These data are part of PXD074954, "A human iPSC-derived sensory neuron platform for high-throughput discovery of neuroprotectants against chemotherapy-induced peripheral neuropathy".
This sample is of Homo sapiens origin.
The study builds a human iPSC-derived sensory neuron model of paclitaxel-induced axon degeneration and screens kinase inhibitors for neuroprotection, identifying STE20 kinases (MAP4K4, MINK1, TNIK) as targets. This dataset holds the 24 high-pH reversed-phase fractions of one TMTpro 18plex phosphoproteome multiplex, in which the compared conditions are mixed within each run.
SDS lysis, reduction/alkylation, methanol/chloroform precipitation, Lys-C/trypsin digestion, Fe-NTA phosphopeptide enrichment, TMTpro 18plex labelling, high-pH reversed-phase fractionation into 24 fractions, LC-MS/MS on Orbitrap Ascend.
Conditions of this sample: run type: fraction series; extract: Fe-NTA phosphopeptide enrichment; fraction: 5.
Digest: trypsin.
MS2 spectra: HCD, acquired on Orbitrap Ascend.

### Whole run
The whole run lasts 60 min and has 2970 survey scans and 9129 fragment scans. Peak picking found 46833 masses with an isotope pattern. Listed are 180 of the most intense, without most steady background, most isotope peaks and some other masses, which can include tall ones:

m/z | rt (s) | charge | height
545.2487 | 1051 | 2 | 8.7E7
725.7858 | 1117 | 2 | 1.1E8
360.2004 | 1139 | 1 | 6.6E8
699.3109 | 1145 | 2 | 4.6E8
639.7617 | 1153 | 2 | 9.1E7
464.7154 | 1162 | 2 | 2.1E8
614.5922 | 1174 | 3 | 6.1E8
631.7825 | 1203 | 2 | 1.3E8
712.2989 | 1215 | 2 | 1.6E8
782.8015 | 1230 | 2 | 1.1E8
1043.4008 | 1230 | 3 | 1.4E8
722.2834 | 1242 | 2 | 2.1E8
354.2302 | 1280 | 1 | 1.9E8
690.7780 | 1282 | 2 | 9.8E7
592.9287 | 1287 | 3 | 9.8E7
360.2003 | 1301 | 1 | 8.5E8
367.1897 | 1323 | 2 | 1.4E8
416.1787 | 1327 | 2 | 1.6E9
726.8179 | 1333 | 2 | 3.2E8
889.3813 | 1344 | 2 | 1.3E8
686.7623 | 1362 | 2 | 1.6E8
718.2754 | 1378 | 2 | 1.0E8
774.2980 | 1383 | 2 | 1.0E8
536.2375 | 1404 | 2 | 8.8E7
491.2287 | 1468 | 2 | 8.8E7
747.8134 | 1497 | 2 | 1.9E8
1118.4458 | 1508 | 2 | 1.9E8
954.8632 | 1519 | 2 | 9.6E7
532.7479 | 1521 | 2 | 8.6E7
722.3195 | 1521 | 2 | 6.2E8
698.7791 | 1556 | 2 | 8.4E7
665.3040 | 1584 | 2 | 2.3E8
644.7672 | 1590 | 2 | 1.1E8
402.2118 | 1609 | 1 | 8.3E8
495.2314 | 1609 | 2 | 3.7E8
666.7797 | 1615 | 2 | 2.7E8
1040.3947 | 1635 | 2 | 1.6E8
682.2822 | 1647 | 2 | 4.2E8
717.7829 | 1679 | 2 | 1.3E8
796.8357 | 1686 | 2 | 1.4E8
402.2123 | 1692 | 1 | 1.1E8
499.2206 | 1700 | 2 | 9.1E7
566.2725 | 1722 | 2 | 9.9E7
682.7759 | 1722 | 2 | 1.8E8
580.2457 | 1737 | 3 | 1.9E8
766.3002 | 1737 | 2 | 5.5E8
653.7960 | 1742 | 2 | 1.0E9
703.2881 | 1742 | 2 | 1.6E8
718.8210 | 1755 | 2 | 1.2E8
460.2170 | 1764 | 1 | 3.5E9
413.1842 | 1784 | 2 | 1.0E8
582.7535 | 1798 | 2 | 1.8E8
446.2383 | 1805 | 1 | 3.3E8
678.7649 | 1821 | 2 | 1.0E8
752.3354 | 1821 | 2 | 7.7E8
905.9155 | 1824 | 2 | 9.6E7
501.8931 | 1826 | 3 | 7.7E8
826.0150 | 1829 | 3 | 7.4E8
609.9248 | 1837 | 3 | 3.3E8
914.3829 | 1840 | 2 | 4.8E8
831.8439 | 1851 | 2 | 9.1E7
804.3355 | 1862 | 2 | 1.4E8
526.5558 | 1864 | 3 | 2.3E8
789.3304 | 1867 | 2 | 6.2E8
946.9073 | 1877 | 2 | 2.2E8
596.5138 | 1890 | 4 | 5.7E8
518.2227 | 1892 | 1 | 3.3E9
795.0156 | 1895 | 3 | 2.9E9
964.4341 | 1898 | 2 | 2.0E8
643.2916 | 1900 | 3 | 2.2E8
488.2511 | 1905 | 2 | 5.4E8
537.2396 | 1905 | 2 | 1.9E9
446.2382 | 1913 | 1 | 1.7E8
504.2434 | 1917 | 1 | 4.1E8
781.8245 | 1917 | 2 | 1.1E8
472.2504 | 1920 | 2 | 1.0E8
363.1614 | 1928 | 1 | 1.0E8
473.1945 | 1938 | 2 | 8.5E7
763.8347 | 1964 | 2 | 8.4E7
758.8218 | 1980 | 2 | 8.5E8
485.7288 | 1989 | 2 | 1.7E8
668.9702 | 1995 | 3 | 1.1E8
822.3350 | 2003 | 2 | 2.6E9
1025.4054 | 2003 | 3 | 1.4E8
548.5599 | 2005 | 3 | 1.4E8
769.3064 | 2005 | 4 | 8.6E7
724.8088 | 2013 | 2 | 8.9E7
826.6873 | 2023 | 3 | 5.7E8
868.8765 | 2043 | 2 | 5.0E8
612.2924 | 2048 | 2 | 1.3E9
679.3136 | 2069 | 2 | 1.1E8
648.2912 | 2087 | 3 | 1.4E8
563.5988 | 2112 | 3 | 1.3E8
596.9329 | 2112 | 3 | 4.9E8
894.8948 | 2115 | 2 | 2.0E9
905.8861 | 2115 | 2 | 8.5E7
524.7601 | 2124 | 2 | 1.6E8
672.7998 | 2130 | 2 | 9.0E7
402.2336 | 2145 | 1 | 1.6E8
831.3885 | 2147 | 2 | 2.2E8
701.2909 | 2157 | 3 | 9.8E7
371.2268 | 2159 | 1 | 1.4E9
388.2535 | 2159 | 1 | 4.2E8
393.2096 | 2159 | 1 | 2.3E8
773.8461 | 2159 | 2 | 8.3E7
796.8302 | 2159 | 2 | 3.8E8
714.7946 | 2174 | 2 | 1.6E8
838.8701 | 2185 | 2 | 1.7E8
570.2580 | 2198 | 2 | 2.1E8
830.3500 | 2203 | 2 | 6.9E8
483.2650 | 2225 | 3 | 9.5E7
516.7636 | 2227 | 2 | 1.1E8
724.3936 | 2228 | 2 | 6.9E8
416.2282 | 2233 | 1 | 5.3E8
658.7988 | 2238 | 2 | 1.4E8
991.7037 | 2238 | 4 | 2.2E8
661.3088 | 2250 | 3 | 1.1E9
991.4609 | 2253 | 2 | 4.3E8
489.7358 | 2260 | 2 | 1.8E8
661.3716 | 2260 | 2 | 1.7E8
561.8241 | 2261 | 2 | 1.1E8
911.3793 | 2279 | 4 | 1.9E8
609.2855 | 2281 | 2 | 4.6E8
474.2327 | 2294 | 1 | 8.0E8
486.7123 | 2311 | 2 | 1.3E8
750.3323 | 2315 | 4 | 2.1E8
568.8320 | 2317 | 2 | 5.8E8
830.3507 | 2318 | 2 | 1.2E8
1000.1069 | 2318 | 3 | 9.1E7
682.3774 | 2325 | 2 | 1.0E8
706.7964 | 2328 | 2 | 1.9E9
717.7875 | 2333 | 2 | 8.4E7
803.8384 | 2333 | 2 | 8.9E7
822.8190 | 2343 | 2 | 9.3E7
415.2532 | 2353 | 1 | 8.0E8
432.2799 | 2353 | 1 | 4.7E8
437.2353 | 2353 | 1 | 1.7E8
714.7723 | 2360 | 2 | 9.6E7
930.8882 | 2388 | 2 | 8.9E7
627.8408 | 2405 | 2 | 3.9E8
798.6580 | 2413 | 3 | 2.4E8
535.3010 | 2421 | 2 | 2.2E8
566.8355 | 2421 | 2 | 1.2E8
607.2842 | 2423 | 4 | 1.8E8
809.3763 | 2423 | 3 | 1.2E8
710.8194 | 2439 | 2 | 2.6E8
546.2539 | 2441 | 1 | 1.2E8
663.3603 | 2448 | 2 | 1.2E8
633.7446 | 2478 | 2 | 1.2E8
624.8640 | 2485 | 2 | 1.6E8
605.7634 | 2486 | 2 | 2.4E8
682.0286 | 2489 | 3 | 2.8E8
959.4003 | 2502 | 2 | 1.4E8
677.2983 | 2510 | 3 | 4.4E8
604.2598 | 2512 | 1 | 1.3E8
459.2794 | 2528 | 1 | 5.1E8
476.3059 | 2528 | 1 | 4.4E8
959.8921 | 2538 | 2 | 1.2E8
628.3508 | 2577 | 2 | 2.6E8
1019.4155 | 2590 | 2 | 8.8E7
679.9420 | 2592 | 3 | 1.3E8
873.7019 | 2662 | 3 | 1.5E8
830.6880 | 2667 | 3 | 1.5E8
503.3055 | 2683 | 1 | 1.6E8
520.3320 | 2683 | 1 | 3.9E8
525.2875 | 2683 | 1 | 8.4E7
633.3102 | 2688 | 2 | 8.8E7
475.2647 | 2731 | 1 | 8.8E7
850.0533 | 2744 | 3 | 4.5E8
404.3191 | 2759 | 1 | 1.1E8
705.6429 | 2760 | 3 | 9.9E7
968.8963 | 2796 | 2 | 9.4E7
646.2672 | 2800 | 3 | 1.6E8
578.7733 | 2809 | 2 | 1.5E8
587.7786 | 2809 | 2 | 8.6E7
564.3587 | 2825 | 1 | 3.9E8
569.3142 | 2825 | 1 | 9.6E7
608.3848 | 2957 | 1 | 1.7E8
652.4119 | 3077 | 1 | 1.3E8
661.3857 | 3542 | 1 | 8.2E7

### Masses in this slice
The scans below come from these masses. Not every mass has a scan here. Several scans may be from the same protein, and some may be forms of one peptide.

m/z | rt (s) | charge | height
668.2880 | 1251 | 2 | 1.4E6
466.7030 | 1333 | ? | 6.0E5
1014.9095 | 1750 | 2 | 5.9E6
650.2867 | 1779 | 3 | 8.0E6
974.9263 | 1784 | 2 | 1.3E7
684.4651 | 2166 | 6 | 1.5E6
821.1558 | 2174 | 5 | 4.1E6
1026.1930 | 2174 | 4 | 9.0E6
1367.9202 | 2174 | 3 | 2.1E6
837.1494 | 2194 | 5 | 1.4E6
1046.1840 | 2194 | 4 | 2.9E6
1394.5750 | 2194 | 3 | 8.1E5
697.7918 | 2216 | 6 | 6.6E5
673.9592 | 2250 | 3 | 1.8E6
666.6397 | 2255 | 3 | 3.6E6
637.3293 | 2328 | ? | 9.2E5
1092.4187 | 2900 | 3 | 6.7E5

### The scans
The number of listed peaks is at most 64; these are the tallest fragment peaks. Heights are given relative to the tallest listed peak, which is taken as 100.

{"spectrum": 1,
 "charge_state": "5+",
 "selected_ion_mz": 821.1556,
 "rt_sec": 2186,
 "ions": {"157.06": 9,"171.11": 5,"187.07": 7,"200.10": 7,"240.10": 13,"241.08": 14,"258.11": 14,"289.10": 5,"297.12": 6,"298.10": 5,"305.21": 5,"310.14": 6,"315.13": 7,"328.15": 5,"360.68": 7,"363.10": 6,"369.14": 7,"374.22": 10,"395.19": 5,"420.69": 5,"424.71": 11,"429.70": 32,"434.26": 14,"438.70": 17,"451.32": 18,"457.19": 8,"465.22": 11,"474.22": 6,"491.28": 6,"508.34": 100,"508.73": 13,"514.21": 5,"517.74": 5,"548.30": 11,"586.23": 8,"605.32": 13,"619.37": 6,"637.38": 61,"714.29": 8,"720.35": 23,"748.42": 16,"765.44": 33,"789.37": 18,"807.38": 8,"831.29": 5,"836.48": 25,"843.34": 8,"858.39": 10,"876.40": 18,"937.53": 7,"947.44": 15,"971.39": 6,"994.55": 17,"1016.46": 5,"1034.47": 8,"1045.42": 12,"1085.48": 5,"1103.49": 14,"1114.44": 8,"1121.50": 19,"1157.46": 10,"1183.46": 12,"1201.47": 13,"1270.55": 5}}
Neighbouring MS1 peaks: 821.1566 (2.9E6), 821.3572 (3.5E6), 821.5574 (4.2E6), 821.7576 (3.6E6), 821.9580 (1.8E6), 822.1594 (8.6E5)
Peak identities:
451.32: y1
508.34: y2
637.38: y3
765.44: y4
836.48: y5
937.53: y6
994.55: y7
807.38: y13++
434.26: b1
491.28: b2
548.30: b3
605.32: b4
720.35: b5
1045.42: b8
619.37: y3-H2O
748.42: y4-NH3
374.22: y4-H2O++
789.37: b6-H3PO4
876.40: b7-H3PO4
947.44: b8-H3PO4
1034.47: b9-H3PO4
1114.44: b9-H2O
1121.50: b10-H3PO4
1201.47: b10-H2O
171.11: internal IG
187.07: internal GE
200.10: internal AQ
240.10: internal EQ-H2O
258.11: internal EQ
289.10: internal GAC[Carbamidomethyl]
297.12: internal EQG-H2O
310.14: internal PTE-H2O
315.13: internal EQG
328.15: internal PTE
363.10: internal C[Carbamidomethyl]SD
457.19: internal PTEE
586.23: internal PTEEE
714.29: internal PTEEEQ
305.21: whole tag
Best candidate: [TMTpro]-EGGGDS[Phospho]SASSPTEEEQEQGEIGAC[Carbamidomethyl]SDEGTAQEGK[TMTpro] (confidence 55%) or [TMTpro]-EGGGDSS[Phospho]ASSPTEEEQEQGEIGAC[Carbamidomethyl]SDEGTAQEGK[TMTpro] (confidence 45%)
These differ only in where the modification sits.

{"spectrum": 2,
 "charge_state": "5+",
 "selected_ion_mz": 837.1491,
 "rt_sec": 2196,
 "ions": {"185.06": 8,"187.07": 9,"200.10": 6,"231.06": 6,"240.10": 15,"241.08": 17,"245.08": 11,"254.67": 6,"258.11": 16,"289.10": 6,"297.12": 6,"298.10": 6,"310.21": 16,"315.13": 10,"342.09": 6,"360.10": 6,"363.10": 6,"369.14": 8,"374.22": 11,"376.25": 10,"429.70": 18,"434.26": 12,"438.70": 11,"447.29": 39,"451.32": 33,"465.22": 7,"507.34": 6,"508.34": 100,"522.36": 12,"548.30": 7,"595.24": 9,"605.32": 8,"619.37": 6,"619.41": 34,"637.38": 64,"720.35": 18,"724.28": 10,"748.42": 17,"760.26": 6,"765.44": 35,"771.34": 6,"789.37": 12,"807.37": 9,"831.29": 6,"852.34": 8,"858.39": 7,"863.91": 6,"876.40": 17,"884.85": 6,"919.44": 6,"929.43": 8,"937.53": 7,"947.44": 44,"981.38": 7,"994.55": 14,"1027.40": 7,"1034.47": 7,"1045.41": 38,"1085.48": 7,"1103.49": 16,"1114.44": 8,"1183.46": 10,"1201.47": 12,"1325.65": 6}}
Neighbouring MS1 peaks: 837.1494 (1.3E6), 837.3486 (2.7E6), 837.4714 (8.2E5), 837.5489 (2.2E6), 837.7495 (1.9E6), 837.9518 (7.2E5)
Peak identities:
451.32: y1
508.34: y2
254.67: y2++
637.38: y3
765.44: y4
937.53: y6
994.55: y7
1325.65: y10
807.37: y13++
863.91: y14++
434.26: b1
548.30: b3
605.32: b4
720.35: b5
1045.41: b8
619.37: y3-H2O
748.42: y4-NH3
374.22: y4-H2O++
789.37: b6-H3PO4
876.40: b7-H3PO4
947.44: b8-H3PO4
1027.40: b8-H2O
1034.47: b9-H3PO4
1114.44: b9-H2O
1201.47: b10-H3PO4
187.07: internal GE
200.10: internal AQ
240.10: internal EQ-H2O
245.08: internal DE
258.11: internal EQ
289.10: internal GAC[Carbamidomethyl]
297.12: internal EQG-H2O
315.13: internal EQG
363.10: internal C[Carbamidomethyl]SD
Best candidate: [TMTpro]-EGGGDS[Phospho]SASS[Phospho]PTEEEQEQGEIGAC[Carbamidomethyl]SDEGTAQEGK[TMTpro] (confidence 60%) or [TMTpro]-EGGGDSS[Phospho]ASS[Phospho]PTEEEQEQGEIGAC[Carbamidomethyl]SDEGTAQEGK[TMTpro] (confidence 30%)
These differ only in where the modification sits.

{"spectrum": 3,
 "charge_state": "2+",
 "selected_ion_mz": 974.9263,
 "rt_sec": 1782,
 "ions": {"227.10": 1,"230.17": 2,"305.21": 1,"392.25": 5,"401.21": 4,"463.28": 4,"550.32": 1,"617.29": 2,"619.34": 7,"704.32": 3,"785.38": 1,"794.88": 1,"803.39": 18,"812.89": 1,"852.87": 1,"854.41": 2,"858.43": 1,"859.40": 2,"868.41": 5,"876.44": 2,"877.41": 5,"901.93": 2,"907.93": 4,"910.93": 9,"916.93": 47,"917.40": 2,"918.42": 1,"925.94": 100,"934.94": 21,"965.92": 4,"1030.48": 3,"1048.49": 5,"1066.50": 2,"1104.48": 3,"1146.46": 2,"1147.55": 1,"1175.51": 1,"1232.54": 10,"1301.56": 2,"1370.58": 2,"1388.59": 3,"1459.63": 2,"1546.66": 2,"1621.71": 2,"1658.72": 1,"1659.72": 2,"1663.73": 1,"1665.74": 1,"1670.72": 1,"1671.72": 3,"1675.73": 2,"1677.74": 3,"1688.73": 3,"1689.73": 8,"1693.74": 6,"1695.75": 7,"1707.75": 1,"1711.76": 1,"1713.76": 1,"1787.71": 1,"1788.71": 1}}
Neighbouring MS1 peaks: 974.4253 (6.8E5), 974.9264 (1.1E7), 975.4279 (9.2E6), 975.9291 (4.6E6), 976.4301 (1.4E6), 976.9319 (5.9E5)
Peak identities:
401.21: y3
617.29: y5
704.32: y6
803.39: y7
918.42: y8
1104.48: y10
1175.51: y11
1232.54: y12
392.25: b1
463.28: b2
550.32: b3
1146.46: b9
852.87: b14++
917.40: b15++
227.10: y2-H2O
785.38: y7-H2O
1301.56: y13-H3PO4
1388.59: y14-H3PO4
1459.63: y15-H3PO4
619.34: b4-H3PO4
876.44: b7-H3PO4
1048.49: b9-H3PO4
1147.55: b10-H3PO4
868.41: b15-H3PO4++
925.94: p-H3PO4++
965.92: p-H2O++
305.21: whole tag
Best candidate: [TMTpro]-SASS[Phospho]GAEGDVSSEREP (confidence 98%)

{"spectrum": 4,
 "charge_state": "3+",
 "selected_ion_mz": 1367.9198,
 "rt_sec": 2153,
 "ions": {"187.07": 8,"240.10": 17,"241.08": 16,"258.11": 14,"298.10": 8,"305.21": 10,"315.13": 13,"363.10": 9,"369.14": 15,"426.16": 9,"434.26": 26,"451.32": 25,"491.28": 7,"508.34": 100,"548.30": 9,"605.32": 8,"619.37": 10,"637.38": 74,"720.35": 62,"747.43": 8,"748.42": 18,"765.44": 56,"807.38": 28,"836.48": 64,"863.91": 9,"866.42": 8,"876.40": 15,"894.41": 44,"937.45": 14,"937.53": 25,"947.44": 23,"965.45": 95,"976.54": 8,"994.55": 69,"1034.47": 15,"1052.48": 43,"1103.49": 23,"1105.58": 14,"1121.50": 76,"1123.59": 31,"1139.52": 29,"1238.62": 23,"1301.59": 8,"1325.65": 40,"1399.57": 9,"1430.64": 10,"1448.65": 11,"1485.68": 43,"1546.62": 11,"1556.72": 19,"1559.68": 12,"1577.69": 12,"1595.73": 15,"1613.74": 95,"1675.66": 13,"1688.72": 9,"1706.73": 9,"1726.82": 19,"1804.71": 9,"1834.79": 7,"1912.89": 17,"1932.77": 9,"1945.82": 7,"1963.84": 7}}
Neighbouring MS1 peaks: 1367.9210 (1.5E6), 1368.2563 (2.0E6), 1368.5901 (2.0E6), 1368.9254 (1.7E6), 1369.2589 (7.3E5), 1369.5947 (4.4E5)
Peak identities:
451.32: y1
508.34: y2
637.38: y3
765.44: y4
836.48: y5
937.53: y6
994.55: y7
1123.59: y8
1238.62: y9
1325.65: y10
1485.68: y11
1556.72: y12
1613.74: y13
1726.82: y14
863.91: y14++
1912.89: y16
434.26: b1
491.28: b2
548.30: b3
605.32: b4
720.35: b5
807.38: b6
894.41: b7
965.45: b8
1052.48: b9
1139.52: b10
1546.62: b13
1675.66: b14
1804.71: b15
1932.77: b16
619.37: y3-H2O
747.43: y4-H2O
748.42: y4-NH3
976.54: y7-H2O
1105.58: y8-H2O
1595.73: y13-H2O
876.40: b7-H2O
947.44: b8-H2O
1034.47: b9-H2O
1121.50: b10-H2O
1399.57: b12-H2O
1448.65: b13-H3PO4
1577.69: b14-H3PO4
1706.73: b15-H3PO4
1963.84: b17-H3PO4
866.42: a7
937.45: a8
187.07: internal GE
240.10: internal EQ-H2O
258.11: internal EQ
315.13: internal EQG
363.10: internal C[Carbamidomethyl]SD
305.21: whole tag
Best candidate: [TMTpro]-EGGGDSSASSPT[Phospho]EEEQEQGEIGAC[Carbamidomethyl]SDEGTAQEGK[TMTpro] (confidence 60%) or [TMTpro]-EGGGDSSASS[Phospho]PTEEEQEQGEIGAC[Carbamidomethyl]SDEGTAQEGK[TMTpro] (confidence 35%)
These differ only in where the modification sits.

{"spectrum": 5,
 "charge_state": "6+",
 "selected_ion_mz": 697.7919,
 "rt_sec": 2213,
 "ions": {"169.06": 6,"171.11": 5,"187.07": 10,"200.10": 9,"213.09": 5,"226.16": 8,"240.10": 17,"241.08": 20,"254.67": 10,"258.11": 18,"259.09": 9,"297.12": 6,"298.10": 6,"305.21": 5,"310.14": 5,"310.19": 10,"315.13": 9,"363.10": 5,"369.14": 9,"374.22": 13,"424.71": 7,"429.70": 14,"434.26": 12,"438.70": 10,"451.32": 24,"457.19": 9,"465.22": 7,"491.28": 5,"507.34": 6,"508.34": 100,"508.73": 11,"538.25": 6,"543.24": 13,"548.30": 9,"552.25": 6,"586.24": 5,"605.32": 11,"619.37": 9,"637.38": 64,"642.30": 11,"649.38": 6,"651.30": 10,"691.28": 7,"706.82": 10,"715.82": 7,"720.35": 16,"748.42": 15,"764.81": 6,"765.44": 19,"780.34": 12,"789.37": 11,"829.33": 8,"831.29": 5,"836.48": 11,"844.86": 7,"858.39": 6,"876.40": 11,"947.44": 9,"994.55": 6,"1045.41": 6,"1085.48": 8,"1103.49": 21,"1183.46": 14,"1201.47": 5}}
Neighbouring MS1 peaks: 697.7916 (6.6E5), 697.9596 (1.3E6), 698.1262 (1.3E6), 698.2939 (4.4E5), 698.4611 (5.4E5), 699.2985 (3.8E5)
Peak identities:
451.32: y1
226.16: y1++
508.34: y2
254.67: y2++
637.38: y3
765.44: y4
836.48: y5
994.55: y7
434.26: b1
491.28: b2
548.30: b3
605.32: b4
720.35: b5
1045.41: b8
619.37: y3-H2O
310.19: y3-H2O++
748.42: y4-NH3
374.22: y4-H2O++
789.37: b6-H3PO4
876.40: b7-H3PO4
947.44: b8-H3PO4
1201.47: b10-H3PO4
169.06: internal GE-H2O
171.11: internal IG
187.07: internal GE
200.10: internal AQ
240.10: internal EQ-H2O
241.08: internal EE-H2O
258.11: internal EQ
259.09: internal EE
297.12: internal EQG-H2O
315.13: internal EQG
363.10: internal C[Carbamidomethyl]SD
457.19: internal PTEE
586.24: internal PTEEE
305.21: whole tag
Best candidate: [TMTpro]-EGGGDS[Phospho]SASS[Phospho]PTEEEQEQGEIGAC[Carbamidomethyl]SDEGTAQEGK[TMTpro] (confidence 45%) or [TMTpro]-EGGGDS[Phospho]SAS[Phospho]SPTEEEQEQGEIGAC[Carbamidomethyl]SDEGTAQEGK[TMTpro] (confidence 20%) or [TMTpro]-EGGGDSS[Phospho]ASS[Phospho]PTEEEQEQGEIGAC[Carbamidomethyl]SDEGTAQEGK[TMTpro] (confidence 15%) or [TMTpro]-EGGGDSS[Phospho]AS[Phospho]SPTEEEQEQGEIGAC[Carbamidomethyl]SDEGTAQEGK[TMTpro] (confidence 5%)
These differ only in where the modification sits.

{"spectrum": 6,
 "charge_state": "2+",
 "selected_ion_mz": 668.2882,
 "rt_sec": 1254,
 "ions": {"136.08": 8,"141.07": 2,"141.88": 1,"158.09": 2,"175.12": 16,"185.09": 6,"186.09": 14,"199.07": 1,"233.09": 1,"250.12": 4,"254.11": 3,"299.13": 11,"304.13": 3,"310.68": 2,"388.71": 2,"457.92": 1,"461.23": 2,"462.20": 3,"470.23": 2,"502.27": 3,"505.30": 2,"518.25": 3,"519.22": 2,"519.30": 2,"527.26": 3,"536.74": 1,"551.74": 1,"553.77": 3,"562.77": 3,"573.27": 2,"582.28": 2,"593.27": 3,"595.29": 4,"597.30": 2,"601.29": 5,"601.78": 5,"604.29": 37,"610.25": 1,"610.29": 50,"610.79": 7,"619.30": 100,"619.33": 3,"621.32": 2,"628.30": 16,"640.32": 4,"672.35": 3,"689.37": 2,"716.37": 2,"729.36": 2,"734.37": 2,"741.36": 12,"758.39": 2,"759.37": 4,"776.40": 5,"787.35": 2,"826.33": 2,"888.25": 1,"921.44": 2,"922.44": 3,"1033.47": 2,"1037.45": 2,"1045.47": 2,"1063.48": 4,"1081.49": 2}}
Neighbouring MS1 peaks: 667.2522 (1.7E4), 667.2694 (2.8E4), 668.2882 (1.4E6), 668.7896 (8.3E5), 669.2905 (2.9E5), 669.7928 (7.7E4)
Peak identities:
175.12: y1
519.30: y4
310.68: y5++
787.35: y6
1037.45: y8
519.22: y8++
185.09: b2
299.13: b3
462.20: b4
158.09: y1-NH3
502.27: y4-NH3
689.37: y6-H3PO4
776.40: y7-H3PO4
388.71: y7-H3PO4++
470.23: y8-H3PO4++
527.26: y9-H3PO4++
562.77: y10-H3PO4++
1063.48: b10-H3PO4
619.30: p-H3PO4++
186.09: internal AN
136.08: imm. Y
Best candidate: [Acetyl]-AANYSS[Phospho]TSTRR (confidence 75%) or [Acetyl]-AANYS[Phospho]STSTRR (confidence 15%) or [Acetyl]-AANYSST[Phospho]STRR (confidence 5%)
These differ only in where the modification sits.

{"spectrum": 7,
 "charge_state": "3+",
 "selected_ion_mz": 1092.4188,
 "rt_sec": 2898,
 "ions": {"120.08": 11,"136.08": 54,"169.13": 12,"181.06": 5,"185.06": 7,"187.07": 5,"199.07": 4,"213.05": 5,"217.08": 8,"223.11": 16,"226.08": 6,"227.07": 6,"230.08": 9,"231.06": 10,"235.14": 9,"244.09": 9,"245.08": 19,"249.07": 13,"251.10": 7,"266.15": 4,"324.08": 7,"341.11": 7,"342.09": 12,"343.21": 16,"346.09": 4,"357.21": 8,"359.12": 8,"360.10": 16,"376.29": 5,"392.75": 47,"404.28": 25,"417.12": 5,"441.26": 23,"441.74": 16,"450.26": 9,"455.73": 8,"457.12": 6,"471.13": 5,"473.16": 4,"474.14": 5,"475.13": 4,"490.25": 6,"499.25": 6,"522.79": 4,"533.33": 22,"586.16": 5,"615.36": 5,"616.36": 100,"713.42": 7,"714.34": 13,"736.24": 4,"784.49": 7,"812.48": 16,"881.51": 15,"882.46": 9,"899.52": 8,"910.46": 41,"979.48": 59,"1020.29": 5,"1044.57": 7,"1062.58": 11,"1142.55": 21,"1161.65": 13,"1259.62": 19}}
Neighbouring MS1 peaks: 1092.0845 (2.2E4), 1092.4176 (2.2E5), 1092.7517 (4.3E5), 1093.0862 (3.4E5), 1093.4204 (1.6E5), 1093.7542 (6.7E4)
Peak identities:
249.07: y2
404.28: b1
533.33: b2
714.34: b3
910.46: b5
1259.62: b8
231.06: y2-H2O
360.10: y3-H2O
475.13: y4-H2O
616.36: b3-H3PO4
713.42: b4-H3PO4
812.48: b5-H3PO4
899.52: b6-H3PO4
979.48: b6-H2O
1062.58: b7-H3PO4
1142.55: b7-H2O
1161.65: b8-H3PO4
376.29: a1
187.07: internal GE
217.08: internal ED-CO
223.11: internal SY-CO
226.08: internal NE-H2O
227.07: internal ED-H2O
230.08: internal ND
244.09: internal NE
245.08: internal ED
251.10: internal SY
341.11: internal END-H2O
346.09: internal DDD
359.12: internal END
417.12: internal GEDD
473.16: internal NEND
474.14: internal NDED
120.08: imm. F
136.08: imm. Y
Best candidate: [TMTpro]-VET[Phospho]PVSYVGEDDEEDDDFNENDEDD (confidence 90%)

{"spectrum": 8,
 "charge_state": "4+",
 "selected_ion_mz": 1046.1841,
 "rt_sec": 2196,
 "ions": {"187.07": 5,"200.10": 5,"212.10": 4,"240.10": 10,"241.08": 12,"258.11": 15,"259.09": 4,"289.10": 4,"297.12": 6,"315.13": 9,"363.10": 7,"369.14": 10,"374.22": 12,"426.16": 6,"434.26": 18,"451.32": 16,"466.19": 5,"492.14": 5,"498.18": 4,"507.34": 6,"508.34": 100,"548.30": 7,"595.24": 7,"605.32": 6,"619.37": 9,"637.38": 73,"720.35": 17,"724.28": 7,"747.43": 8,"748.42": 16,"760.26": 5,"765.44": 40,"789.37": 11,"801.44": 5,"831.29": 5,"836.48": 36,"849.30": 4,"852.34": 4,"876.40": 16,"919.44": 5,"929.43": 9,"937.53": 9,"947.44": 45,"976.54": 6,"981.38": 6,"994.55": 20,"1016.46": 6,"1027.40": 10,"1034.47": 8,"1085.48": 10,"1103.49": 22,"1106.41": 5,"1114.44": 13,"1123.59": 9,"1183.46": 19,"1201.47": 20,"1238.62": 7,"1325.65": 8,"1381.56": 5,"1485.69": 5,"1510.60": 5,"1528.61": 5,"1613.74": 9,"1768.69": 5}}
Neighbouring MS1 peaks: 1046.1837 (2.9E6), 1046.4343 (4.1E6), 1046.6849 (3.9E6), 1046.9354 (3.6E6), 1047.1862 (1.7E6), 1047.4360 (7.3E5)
Peak identities:
451.32: y1
508.34: y2
637.38: y3
765.44: y4
836.48: y5
937.53: y6
994.55: y7
1123.59: y8
1238.62: y9
1325.65: y10
1485.69: y11
1613.74: y13
434.26: b1
548.30: b3
605.32: b4
720.35: b5
619.37: y3-H2O
747.43: y4-H2O
748.42: y4-NH3
374.22: y4-H2O++
976.54: y7-H2O
789.37: b6-H3PO4
876.40: b7-H3PO4
947.44: b8-H3PO4
1027.40: b8-H2O
1034.47: b9-H3PO4
1114.44: b9-H2O
1201.47: b10-H3PO4
1528.61: b13-H3PO4
187.07: internal GE
200.10: internal AQ
240.10: internal EQ-H2O
241.08: internal EE-H2O
258.11: internal EQ
259.09: internal EE
289.10: internal GAC[Carbamidomethyl]
297.12: internal EQG-H2O
315.13: internal EQG
363.10: internal C[Carbamidomethyl]SD
492.14: internal C[Carbamidomethyl]SDE
Best candidate: [TMTpro]-EGGGDS[Phospho]SASS[Phospho]PTEEEQEQGEIGAC[Carbamidomethyl]SDEGTAQEGK[TMTpro] (confidence 70%) or [TMTpro]-EGGGDSS[Phospho]ASS[Phospho]PTEEEQEQGEIGAC[Carbamidomethyl]SDEGTAQEGK[TMTpro] (confidence 15%) or [TMTpro]-EGGGDS[Phospho]SASSPT[Phospho]EEEQEQGEIGAC[Carbamidomethyl]SDEGTAQEGK[TMTpro] (confidence 5%)
These differ only in where the modification sits.

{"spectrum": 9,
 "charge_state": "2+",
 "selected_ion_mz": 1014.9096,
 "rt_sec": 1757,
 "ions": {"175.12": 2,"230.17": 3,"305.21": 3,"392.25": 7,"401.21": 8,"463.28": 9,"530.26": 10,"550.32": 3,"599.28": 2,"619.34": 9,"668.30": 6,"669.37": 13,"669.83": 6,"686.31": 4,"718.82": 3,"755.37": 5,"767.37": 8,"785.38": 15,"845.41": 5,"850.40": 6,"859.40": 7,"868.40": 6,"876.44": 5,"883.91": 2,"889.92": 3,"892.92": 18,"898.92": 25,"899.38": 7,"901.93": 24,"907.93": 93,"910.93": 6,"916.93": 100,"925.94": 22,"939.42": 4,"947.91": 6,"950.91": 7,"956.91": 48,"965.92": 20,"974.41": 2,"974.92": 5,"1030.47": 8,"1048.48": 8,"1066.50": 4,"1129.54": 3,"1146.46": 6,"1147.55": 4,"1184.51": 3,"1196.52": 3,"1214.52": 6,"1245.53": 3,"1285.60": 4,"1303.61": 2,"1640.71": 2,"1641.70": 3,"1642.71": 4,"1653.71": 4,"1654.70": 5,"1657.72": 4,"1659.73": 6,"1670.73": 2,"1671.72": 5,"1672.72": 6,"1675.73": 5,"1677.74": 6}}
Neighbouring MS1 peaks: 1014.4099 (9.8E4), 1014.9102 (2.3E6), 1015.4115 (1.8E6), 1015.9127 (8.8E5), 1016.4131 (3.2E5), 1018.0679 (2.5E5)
Against scan 3, the neutral mass is about 79.97 Da heavier. The peaks in common include that scan's b1, b2, b3, b9 and y3.
Peak identities:
401.21: y3
530.26: y4
392.25: b1
463.28: b2
550.32: b3
974.41: b7
1146.46: b9
1245.53: b10
599.28: y5-H3PO4
686.31: y6-H3PO4
785.38: y7-H3PO4
1214.52: y12-H3PO4
619.34: b4-H3PO4
876.44: b7-H3PO4
1048.48: b9-H3PO4
1147.55: b10-H3PO4
965.92: p-H3PO4++
305.21: whole tag
Best candidate: [TMTpro]-SASS[Phospho]GAEGDVSS[Phospho]EREP (confidence 80%) or [TMTpro]-SASS[Phospho]GAEGDVS[Phospho]SEREP (confidence 15%)
These differ only in where the modification sits.

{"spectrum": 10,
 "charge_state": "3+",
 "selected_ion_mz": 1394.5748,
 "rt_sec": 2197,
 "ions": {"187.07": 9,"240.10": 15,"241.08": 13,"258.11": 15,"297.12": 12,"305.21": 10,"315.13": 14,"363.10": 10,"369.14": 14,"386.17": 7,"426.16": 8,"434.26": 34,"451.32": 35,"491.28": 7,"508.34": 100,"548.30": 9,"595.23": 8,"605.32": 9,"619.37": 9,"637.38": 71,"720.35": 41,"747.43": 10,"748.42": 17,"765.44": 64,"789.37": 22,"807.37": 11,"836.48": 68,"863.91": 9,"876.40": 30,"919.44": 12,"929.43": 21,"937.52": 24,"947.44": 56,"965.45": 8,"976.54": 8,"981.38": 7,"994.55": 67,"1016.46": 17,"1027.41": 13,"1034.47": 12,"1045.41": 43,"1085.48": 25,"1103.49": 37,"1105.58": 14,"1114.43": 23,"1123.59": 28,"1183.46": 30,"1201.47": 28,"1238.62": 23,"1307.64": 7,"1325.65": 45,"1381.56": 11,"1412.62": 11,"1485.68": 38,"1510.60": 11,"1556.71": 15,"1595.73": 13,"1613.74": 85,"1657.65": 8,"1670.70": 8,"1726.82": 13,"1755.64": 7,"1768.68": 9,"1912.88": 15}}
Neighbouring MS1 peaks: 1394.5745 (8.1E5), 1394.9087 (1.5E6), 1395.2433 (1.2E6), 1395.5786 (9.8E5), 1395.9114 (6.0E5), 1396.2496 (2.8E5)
Peak identities:
451.32: y1
508.34: y2
637.38: y3
765.44: y4
836.48: y5
937.52: y6
994.55: y7
1123.59: y8
1238.62: y9
1325.65: y10
1485.68: y11
1556.71: y12
1613.74: y13
807.37: y13++
1726.82: y14
863.91: y14++
1912.88: y16
434.26: b1
491.28: b2
548.30: b3
605.32: b4
720.35: b5
1045.41: b8
1755.64: b14
619.37: y3-H2O
747.43: y4-H2O
748.42: y4-NH3
976.54: y7-H2O
1105.58: y8-H2O
1307.64: y10-H2O
1595.73: y13-H2O
789.37: b6-H3PO4
876.40: b7-H3PO4
947.44: b8-H3PO4
1027.41: b8-H2O
1034.47: b9-H3PO4
1114.43: b9-H2O
1201.47: b10-H3PO4
1657.65: b14-H3PO4
187.07: internal GE
240.10: internal EQ-H2O
258.11: internal EQ
297.12: internal EQG-H2O
315.13: internal EQG
363.10: internal C[Carbamidomethyl]SD
386.17: internal QEQ
305.21: whole tag
Best candidate: [TMTpro]-EGGGDS[Phospho]SASS[Phospho]PTEEEQEQGEIGAC[Carbamidomethyl]SDEGTAQEGK[TMTpro] (confidence 45%) or [TMTpro]-EGGGDSS[Phospho]ASS[Phospho]PTEEEQEQGEIGAC[Carbamidomethyl]SDEGTAQEGK[TMTpro] (confidence 45%)
These differ only in where the modification sits.

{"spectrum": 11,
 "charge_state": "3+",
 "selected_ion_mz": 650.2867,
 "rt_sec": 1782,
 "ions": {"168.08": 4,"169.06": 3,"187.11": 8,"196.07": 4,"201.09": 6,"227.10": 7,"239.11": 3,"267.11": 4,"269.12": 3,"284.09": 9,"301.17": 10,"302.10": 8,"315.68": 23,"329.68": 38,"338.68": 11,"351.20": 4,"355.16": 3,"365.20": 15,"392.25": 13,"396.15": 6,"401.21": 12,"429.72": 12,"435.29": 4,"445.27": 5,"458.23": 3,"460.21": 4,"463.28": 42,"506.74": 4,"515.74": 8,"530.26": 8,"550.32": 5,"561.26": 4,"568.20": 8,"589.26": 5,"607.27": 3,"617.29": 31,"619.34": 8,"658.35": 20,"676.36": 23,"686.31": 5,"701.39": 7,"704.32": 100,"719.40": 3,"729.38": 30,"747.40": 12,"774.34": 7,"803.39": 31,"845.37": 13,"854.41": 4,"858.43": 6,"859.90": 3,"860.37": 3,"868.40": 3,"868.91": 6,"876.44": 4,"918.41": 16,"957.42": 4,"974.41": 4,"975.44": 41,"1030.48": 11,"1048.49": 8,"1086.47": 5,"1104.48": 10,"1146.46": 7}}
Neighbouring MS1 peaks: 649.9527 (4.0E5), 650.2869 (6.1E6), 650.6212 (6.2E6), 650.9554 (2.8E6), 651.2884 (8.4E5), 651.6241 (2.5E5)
Same neutral mass as scan 3, at another charge and at about the same time. Recurring here: scan 3's b3, b9, y3, y5, y6, y7, y8 and y10.
Peak identities:
401.21: y3
530.26: y4
617.29: y5
704.32: y6
803.39: y7
918.41: y8
975.44: y9
1104.48: y10
392.25: b1
463.28: b2
550.32: b3
774.34: b5
845.37: b6
974.41: b7
1146.46: b9
227.10: y2-H2O
686.31: y6-H2O
957.42: y9-H2O
1086.47: y10-H2O
445.27: b2-H2O
619.34: b4-H3PO4
676.36: b5-H3PO4
747.40: b6-H3PO4
876.44: b7-H3PO4
1048.49: b9-H3PO4
868.40: b15-H3PO4++
435.29: a2
187.11: internal VS
201.09: internal AE
284.09: internal EGD-H2O
302.10: internal EGD
460.21: internal SSER
868.91: b15-H3PO4++ isotope
Best candidate: [TMTpro]-SASS[Phospho]GAEGDVSSEREP (confidence 95%)

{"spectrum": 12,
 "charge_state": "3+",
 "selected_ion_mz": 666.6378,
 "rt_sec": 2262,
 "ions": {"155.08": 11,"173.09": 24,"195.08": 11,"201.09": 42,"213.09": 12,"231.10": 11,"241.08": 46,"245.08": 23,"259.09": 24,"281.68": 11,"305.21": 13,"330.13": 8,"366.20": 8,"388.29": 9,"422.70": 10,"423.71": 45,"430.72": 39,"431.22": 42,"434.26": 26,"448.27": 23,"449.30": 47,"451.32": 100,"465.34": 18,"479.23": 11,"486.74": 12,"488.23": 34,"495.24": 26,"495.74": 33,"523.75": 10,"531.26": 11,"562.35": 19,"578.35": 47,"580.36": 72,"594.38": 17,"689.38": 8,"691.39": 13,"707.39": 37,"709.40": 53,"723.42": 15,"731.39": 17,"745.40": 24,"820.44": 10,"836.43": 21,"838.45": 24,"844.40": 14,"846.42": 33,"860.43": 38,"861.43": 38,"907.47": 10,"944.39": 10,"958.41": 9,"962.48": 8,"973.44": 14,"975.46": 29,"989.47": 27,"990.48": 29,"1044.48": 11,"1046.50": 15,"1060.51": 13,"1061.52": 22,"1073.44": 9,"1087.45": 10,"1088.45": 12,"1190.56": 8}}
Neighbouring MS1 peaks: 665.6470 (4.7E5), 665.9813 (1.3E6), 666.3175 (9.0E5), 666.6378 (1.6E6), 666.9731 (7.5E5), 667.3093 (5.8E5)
Peak identities: none
Best candidate: unknown

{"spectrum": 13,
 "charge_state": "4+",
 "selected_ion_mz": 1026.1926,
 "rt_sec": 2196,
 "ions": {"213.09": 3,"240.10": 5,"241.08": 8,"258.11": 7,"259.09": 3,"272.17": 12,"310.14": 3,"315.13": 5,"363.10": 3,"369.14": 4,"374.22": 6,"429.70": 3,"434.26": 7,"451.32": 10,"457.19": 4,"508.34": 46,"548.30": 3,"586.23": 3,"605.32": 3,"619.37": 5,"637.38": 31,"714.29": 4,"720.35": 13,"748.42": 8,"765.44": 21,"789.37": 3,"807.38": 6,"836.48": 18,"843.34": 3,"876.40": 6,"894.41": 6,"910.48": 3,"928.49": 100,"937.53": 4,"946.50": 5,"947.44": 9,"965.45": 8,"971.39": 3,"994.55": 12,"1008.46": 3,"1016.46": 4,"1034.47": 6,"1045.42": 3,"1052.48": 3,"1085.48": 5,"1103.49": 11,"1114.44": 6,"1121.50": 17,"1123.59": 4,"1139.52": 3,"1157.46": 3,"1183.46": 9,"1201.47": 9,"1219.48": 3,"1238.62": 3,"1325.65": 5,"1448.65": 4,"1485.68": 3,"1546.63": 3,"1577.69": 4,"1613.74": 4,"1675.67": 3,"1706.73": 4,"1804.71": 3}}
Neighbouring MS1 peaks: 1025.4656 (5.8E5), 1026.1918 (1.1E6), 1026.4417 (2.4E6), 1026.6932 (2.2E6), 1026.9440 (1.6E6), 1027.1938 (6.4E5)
Peak identities:
451.32: y1
508.34: y2
637.38: y3
765.44: y4
836.48: y5
937.53: y6
994.55: y7
1123.59: y8
1238.62: y9
1325.65: y10
1485.68: y11
1613.74: y13
434.26: b1
548.30: b3
605.32: b4
720.35: b5
807.38: b6
894.41: b7
965.45: b8
1052.48: b9
1219.48: b10
1546.63: b13
1675.67: b14
1804.71: b15
619.37: y3-H2O
748.42: y4-NH3
374.22: y4-H2O++
789.37: b6-H2O
876.40: b7-H2O
947.44: b8-H2O
1034.47: b9-H2O
1121.50: b10-H3PO4
1201.47: b10-H2O
1448.65: b13-H3PO4
1577.69: b14-H3PO4
1706.73: b15-H3PO4
240.10: internal EQ-H2O
241.08: internal EE-H2O
258.11: internal EQ
259.09: internal EE
315.13: internal EQG
363.10: internal C[Carbamidomethyl]SD
457.19: internal PTEE
586.23: internal PTEEE
714.29: internal PTEEEQ
Best candidate: [TMTpro]-EGGGDSSASS[Phospho]PTEEEQEQGEIGAC[Carbamidomethyl]SDEGTAQEGK[TMTpro] (confidence 90%) or [TMTpro]-EGGGDSSAS[Phospho]SPTEEEQEQGEIGAC[Carbamidomethyl]SDEGTAQEGK[TMTpro] (confidence 5%)
These differ only in where the modification sits.

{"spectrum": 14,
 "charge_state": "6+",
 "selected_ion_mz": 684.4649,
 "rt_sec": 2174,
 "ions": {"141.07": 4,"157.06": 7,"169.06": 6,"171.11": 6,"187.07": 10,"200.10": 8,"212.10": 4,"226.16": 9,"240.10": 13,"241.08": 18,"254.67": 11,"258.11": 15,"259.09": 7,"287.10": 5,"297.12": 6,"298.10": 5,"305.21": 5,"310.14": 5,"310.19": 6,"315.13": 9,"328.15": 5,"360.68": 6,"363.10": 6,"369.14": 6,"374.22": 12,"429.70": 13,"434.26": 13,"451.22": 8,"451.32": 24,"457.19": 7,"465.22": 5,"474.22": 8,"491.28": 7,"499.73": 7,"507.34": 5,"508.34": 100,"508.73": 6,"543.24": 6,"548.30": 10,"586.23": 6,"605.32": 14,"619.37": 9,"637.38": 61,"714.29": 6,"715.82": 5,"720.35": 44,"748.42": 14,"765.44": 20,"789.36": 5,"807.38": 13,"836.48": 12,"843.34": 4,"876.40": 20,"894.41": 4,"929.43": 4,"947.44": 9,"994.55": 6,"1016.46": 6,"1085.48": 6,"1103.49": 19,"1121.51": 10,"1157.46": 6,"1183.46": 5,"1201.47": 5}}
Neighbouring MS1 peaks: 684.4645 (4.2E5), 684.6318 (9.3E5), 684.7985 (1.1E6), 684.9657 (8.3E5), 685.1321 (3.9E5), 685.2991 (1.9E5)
Peak identities:
451.32: y1
226.16: y1++
508.34: y2
254.67: y2++
637.38: y3
765.44: y4
836.48: y5
994.55: y7
434.26: b1
491.28: b2
548.30: b3
605.32: b4
720.35: b5
807.38: b6
894.41: b7
619.37: y3-H2O
310.19: y3-H2O++
748.42: y4-NH3
374.22: y4-H2O++
789.36: b6-H2O
876.40: b7-H2O
947.44: b8-H2O
1121.51: b10-H3PO4
1201.47: b10-H2O
169.06: internal GE-H2O
171.11: internal IG
187.07: internal GE
200.10: internal AQ
240.10: internal EQ-H2O
241.08: internal EE-H2O
258.11: internal EQ
259.09: internal EE
287.10: internal GGGD
297.12: internal EQG-H2O
310.14: internal PTE-H2O
315.13: internal EQG
328.15: internal PTE
363.10: internal C[Carbamidomethyl]SD
457.19: internal PTEE
586.23: internal PTEEE
714.29: internal PTEEEQ
305.21: whole tag
Best candidate: [TMTpro]-EGGGDSSASS[Phospho]PTEEEQEQGEIGAC[Carbamidomethyl]SDEGTAQEGK[TMTpro] (confidence 45%) or [TMTpro]-EGGGDSSAS[Phospho]SPTEEEQEQGEIGAC[Carbamidomethyl]SDEGTAQEGK[TMTpro] (confidence 20%) or [TMTpro]-EGGGDSS[Phospho]ASSPTEEEQEQGEIGAC[Carbamidomethyl]SDEGTAQEGK[TMTpro] (confidence 15%)
These differ only in where the modification sits.

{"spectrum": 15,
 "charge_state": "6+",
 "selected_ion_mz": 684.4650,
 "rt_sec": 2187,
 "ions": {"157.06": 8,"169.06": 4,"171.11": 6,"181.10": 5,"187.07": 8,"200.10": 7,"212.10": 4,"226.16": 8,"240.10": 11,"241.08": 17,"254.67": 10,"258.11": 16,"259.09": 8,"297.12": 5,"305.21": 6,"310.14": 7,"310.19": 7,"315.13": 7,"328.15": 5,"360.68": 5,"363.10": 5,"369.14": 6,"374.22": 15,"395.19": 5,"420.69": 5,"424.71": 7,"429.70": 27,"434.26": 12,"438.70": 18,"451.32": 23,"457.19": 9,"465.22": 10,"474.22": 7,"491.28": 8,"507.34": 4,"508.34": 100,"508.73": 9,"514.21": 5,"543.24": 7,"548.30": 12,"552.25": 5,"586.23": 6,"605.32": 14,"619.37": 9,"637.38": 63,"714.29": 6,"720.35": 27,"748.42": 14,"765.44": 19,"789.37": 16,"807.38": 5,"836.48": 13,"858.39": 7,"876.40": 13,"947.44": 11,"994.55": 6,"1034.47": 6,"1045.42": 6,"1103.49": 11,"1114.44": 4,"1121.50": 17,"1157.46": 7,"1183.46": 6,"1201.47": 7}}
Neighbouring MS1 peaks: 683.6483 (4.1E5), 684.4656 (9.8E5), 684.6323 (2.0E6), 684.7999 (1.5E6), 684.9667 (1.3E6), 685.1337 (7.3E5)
Peak identities:
451.32: y1
226.16: y1++
508.34: y2
254.67: y2++
637.38: y3
765.44: y4
836.48: y5
994.55: y7
434.26: b1
491.28: b2
548.30: b3
605.32: b4
720.35: b5
807.38: b6
1045.42: b8
619.37: y3-H2O
310.19: y3-H2O++
748.42: y4-NH3
374.22: y4-H2O++
789.37: b6-H2O
876.40: b7-H3PO4
947.44: b8-H3PO4
1034.47: b9-H3PO4
1114.44: b9-H2O
1121.50: b10-H3PO4
1201.47: b10-H2O
169.06: internal GE-H2O
171.11: internal IG
187.07: internal GE
200.10: internal AQ
240.10: internal EQ-H2O
241.08: internal EE-H2O
258.11: internal EQ
259.09: internal EE
297.12: internal EQG-H2O
310.14: internal PTE-H2O
315.13: internal EQG
328.15: internal PTE
363.10: internal C[Carbamidomethyl]SD
457.19: internal PTEE
586.23: internal PTEEE
714.29: internal PTEEEQ
305.21: whole tag
Best candidate: [TMTpro]-EGGGDSS[Phospho]ASSPTEEEQEQGEIGAC[Carbamidomethyl]SDEGTAQEGK[TMTpro] (confidence 45%) or [TMTpro]-EGGGDS[Phospho]SASSPTEEEQEQGEIGAC[Carbamidomethyl]SDEGTAQEGK[TMTpro] (confidence 40%)
These differ only in where the modification sits.

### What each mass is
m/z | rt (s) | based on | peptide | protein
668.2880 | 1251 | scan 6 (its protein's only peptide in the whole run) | [Acetyl]-AANYSS[Phospho]TSTRR (site uncertain) | TMEM43 (rests on one peptide)
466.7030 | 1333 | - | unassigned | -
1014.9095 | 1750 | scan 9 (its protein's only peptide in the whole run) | [TMTpro]-SASS[Phospho]GAEGDVSS[Phospho]EREP (site uncertain) | DTD1 (rests on one peptide)
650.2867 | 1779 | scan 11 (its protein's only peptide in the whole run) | [TMTpro]-SASS[Phospho]GAEGDVSSEREP | DTD1 (rests on one peptide)
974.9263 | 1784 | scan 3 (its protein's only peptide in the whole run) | [TMTpro]-SASS[Phospho]GAEGDVSSEREP | DTD1 (rests on one peptide)
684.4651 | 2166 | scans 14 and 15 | [TMTpro]-EGGGDSS[Phospho]ASSPTEEEQEQGEIGAC[Carbamidomethyl]SDEGTAQEGK[TMTpro] (site uncertain) | MARCKSL1
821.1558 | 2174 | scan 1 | [TMTpro]-EGGGDS[Phospho]SASSPTEEEQEQGEIGAC[Carbamidomethyl]SDEGTAQEGK[TMTpro] (site uncertain) | MARCKSL1
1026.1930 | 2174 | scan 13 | [TMTpro]-EGGGDSSASS[Phospho]PTEEEQEQGEIGAC[Carbamidomethyl]SDEGTAQEGK[TMTpro] (site uncertain) | MARCKSL1
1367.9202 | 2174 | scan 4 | [TMTpro]-EGGGDSSASSPT[Phospho]EEEQEQGEIGAC[Carbamidomethyl]SDEGTAQEGK[TMTpro] (site uncertain) | MARCKSL1
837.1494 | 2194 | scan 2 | [TMTpro]-EGGGDS[Phospho]SASS[Phospho]PTEEEQEQGEIGAC[Carbamidomethyl]SDEGTAQEGK[TMTpro] (site uncertain) | MARCKSL1
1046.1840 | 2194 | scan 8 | [TMTpro]-EGGGDS[Phospho]SASS[Phospho]PTEEEQEQGEIGAC[Carbamidomethyl]SDEGTAQEGK[TMTpro] (site uncertain) | MARCKSL1
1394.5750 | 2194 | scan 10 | [TMTpro]-EGGGDS[Phospho]SASS[Phospho]PTEEEQEQGEIGAC[Carbamidomethyl]SDEGTAQEGK[TMTpro] (site uncertain) | MARCKSL1
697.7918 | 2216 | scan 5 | [TMTpro]-EGGGDS[Phospho]SASS[Phospho]PTEEEQEQGEIGAC[Carbamidomethyl]SDEGTAQEGK[TMTpro] (site uncertain) | MARCKSL1
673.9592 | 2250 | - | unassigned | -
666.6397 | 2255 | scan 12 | unassigned | -
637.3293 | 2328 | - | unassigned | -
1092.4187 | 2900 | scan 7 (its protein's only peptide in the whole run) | [TMTpro]-VET[Phospho]PVSYVGEDDEEDDDFNENDEDD | TFDP1 (or a close relative) (rests on one peptide)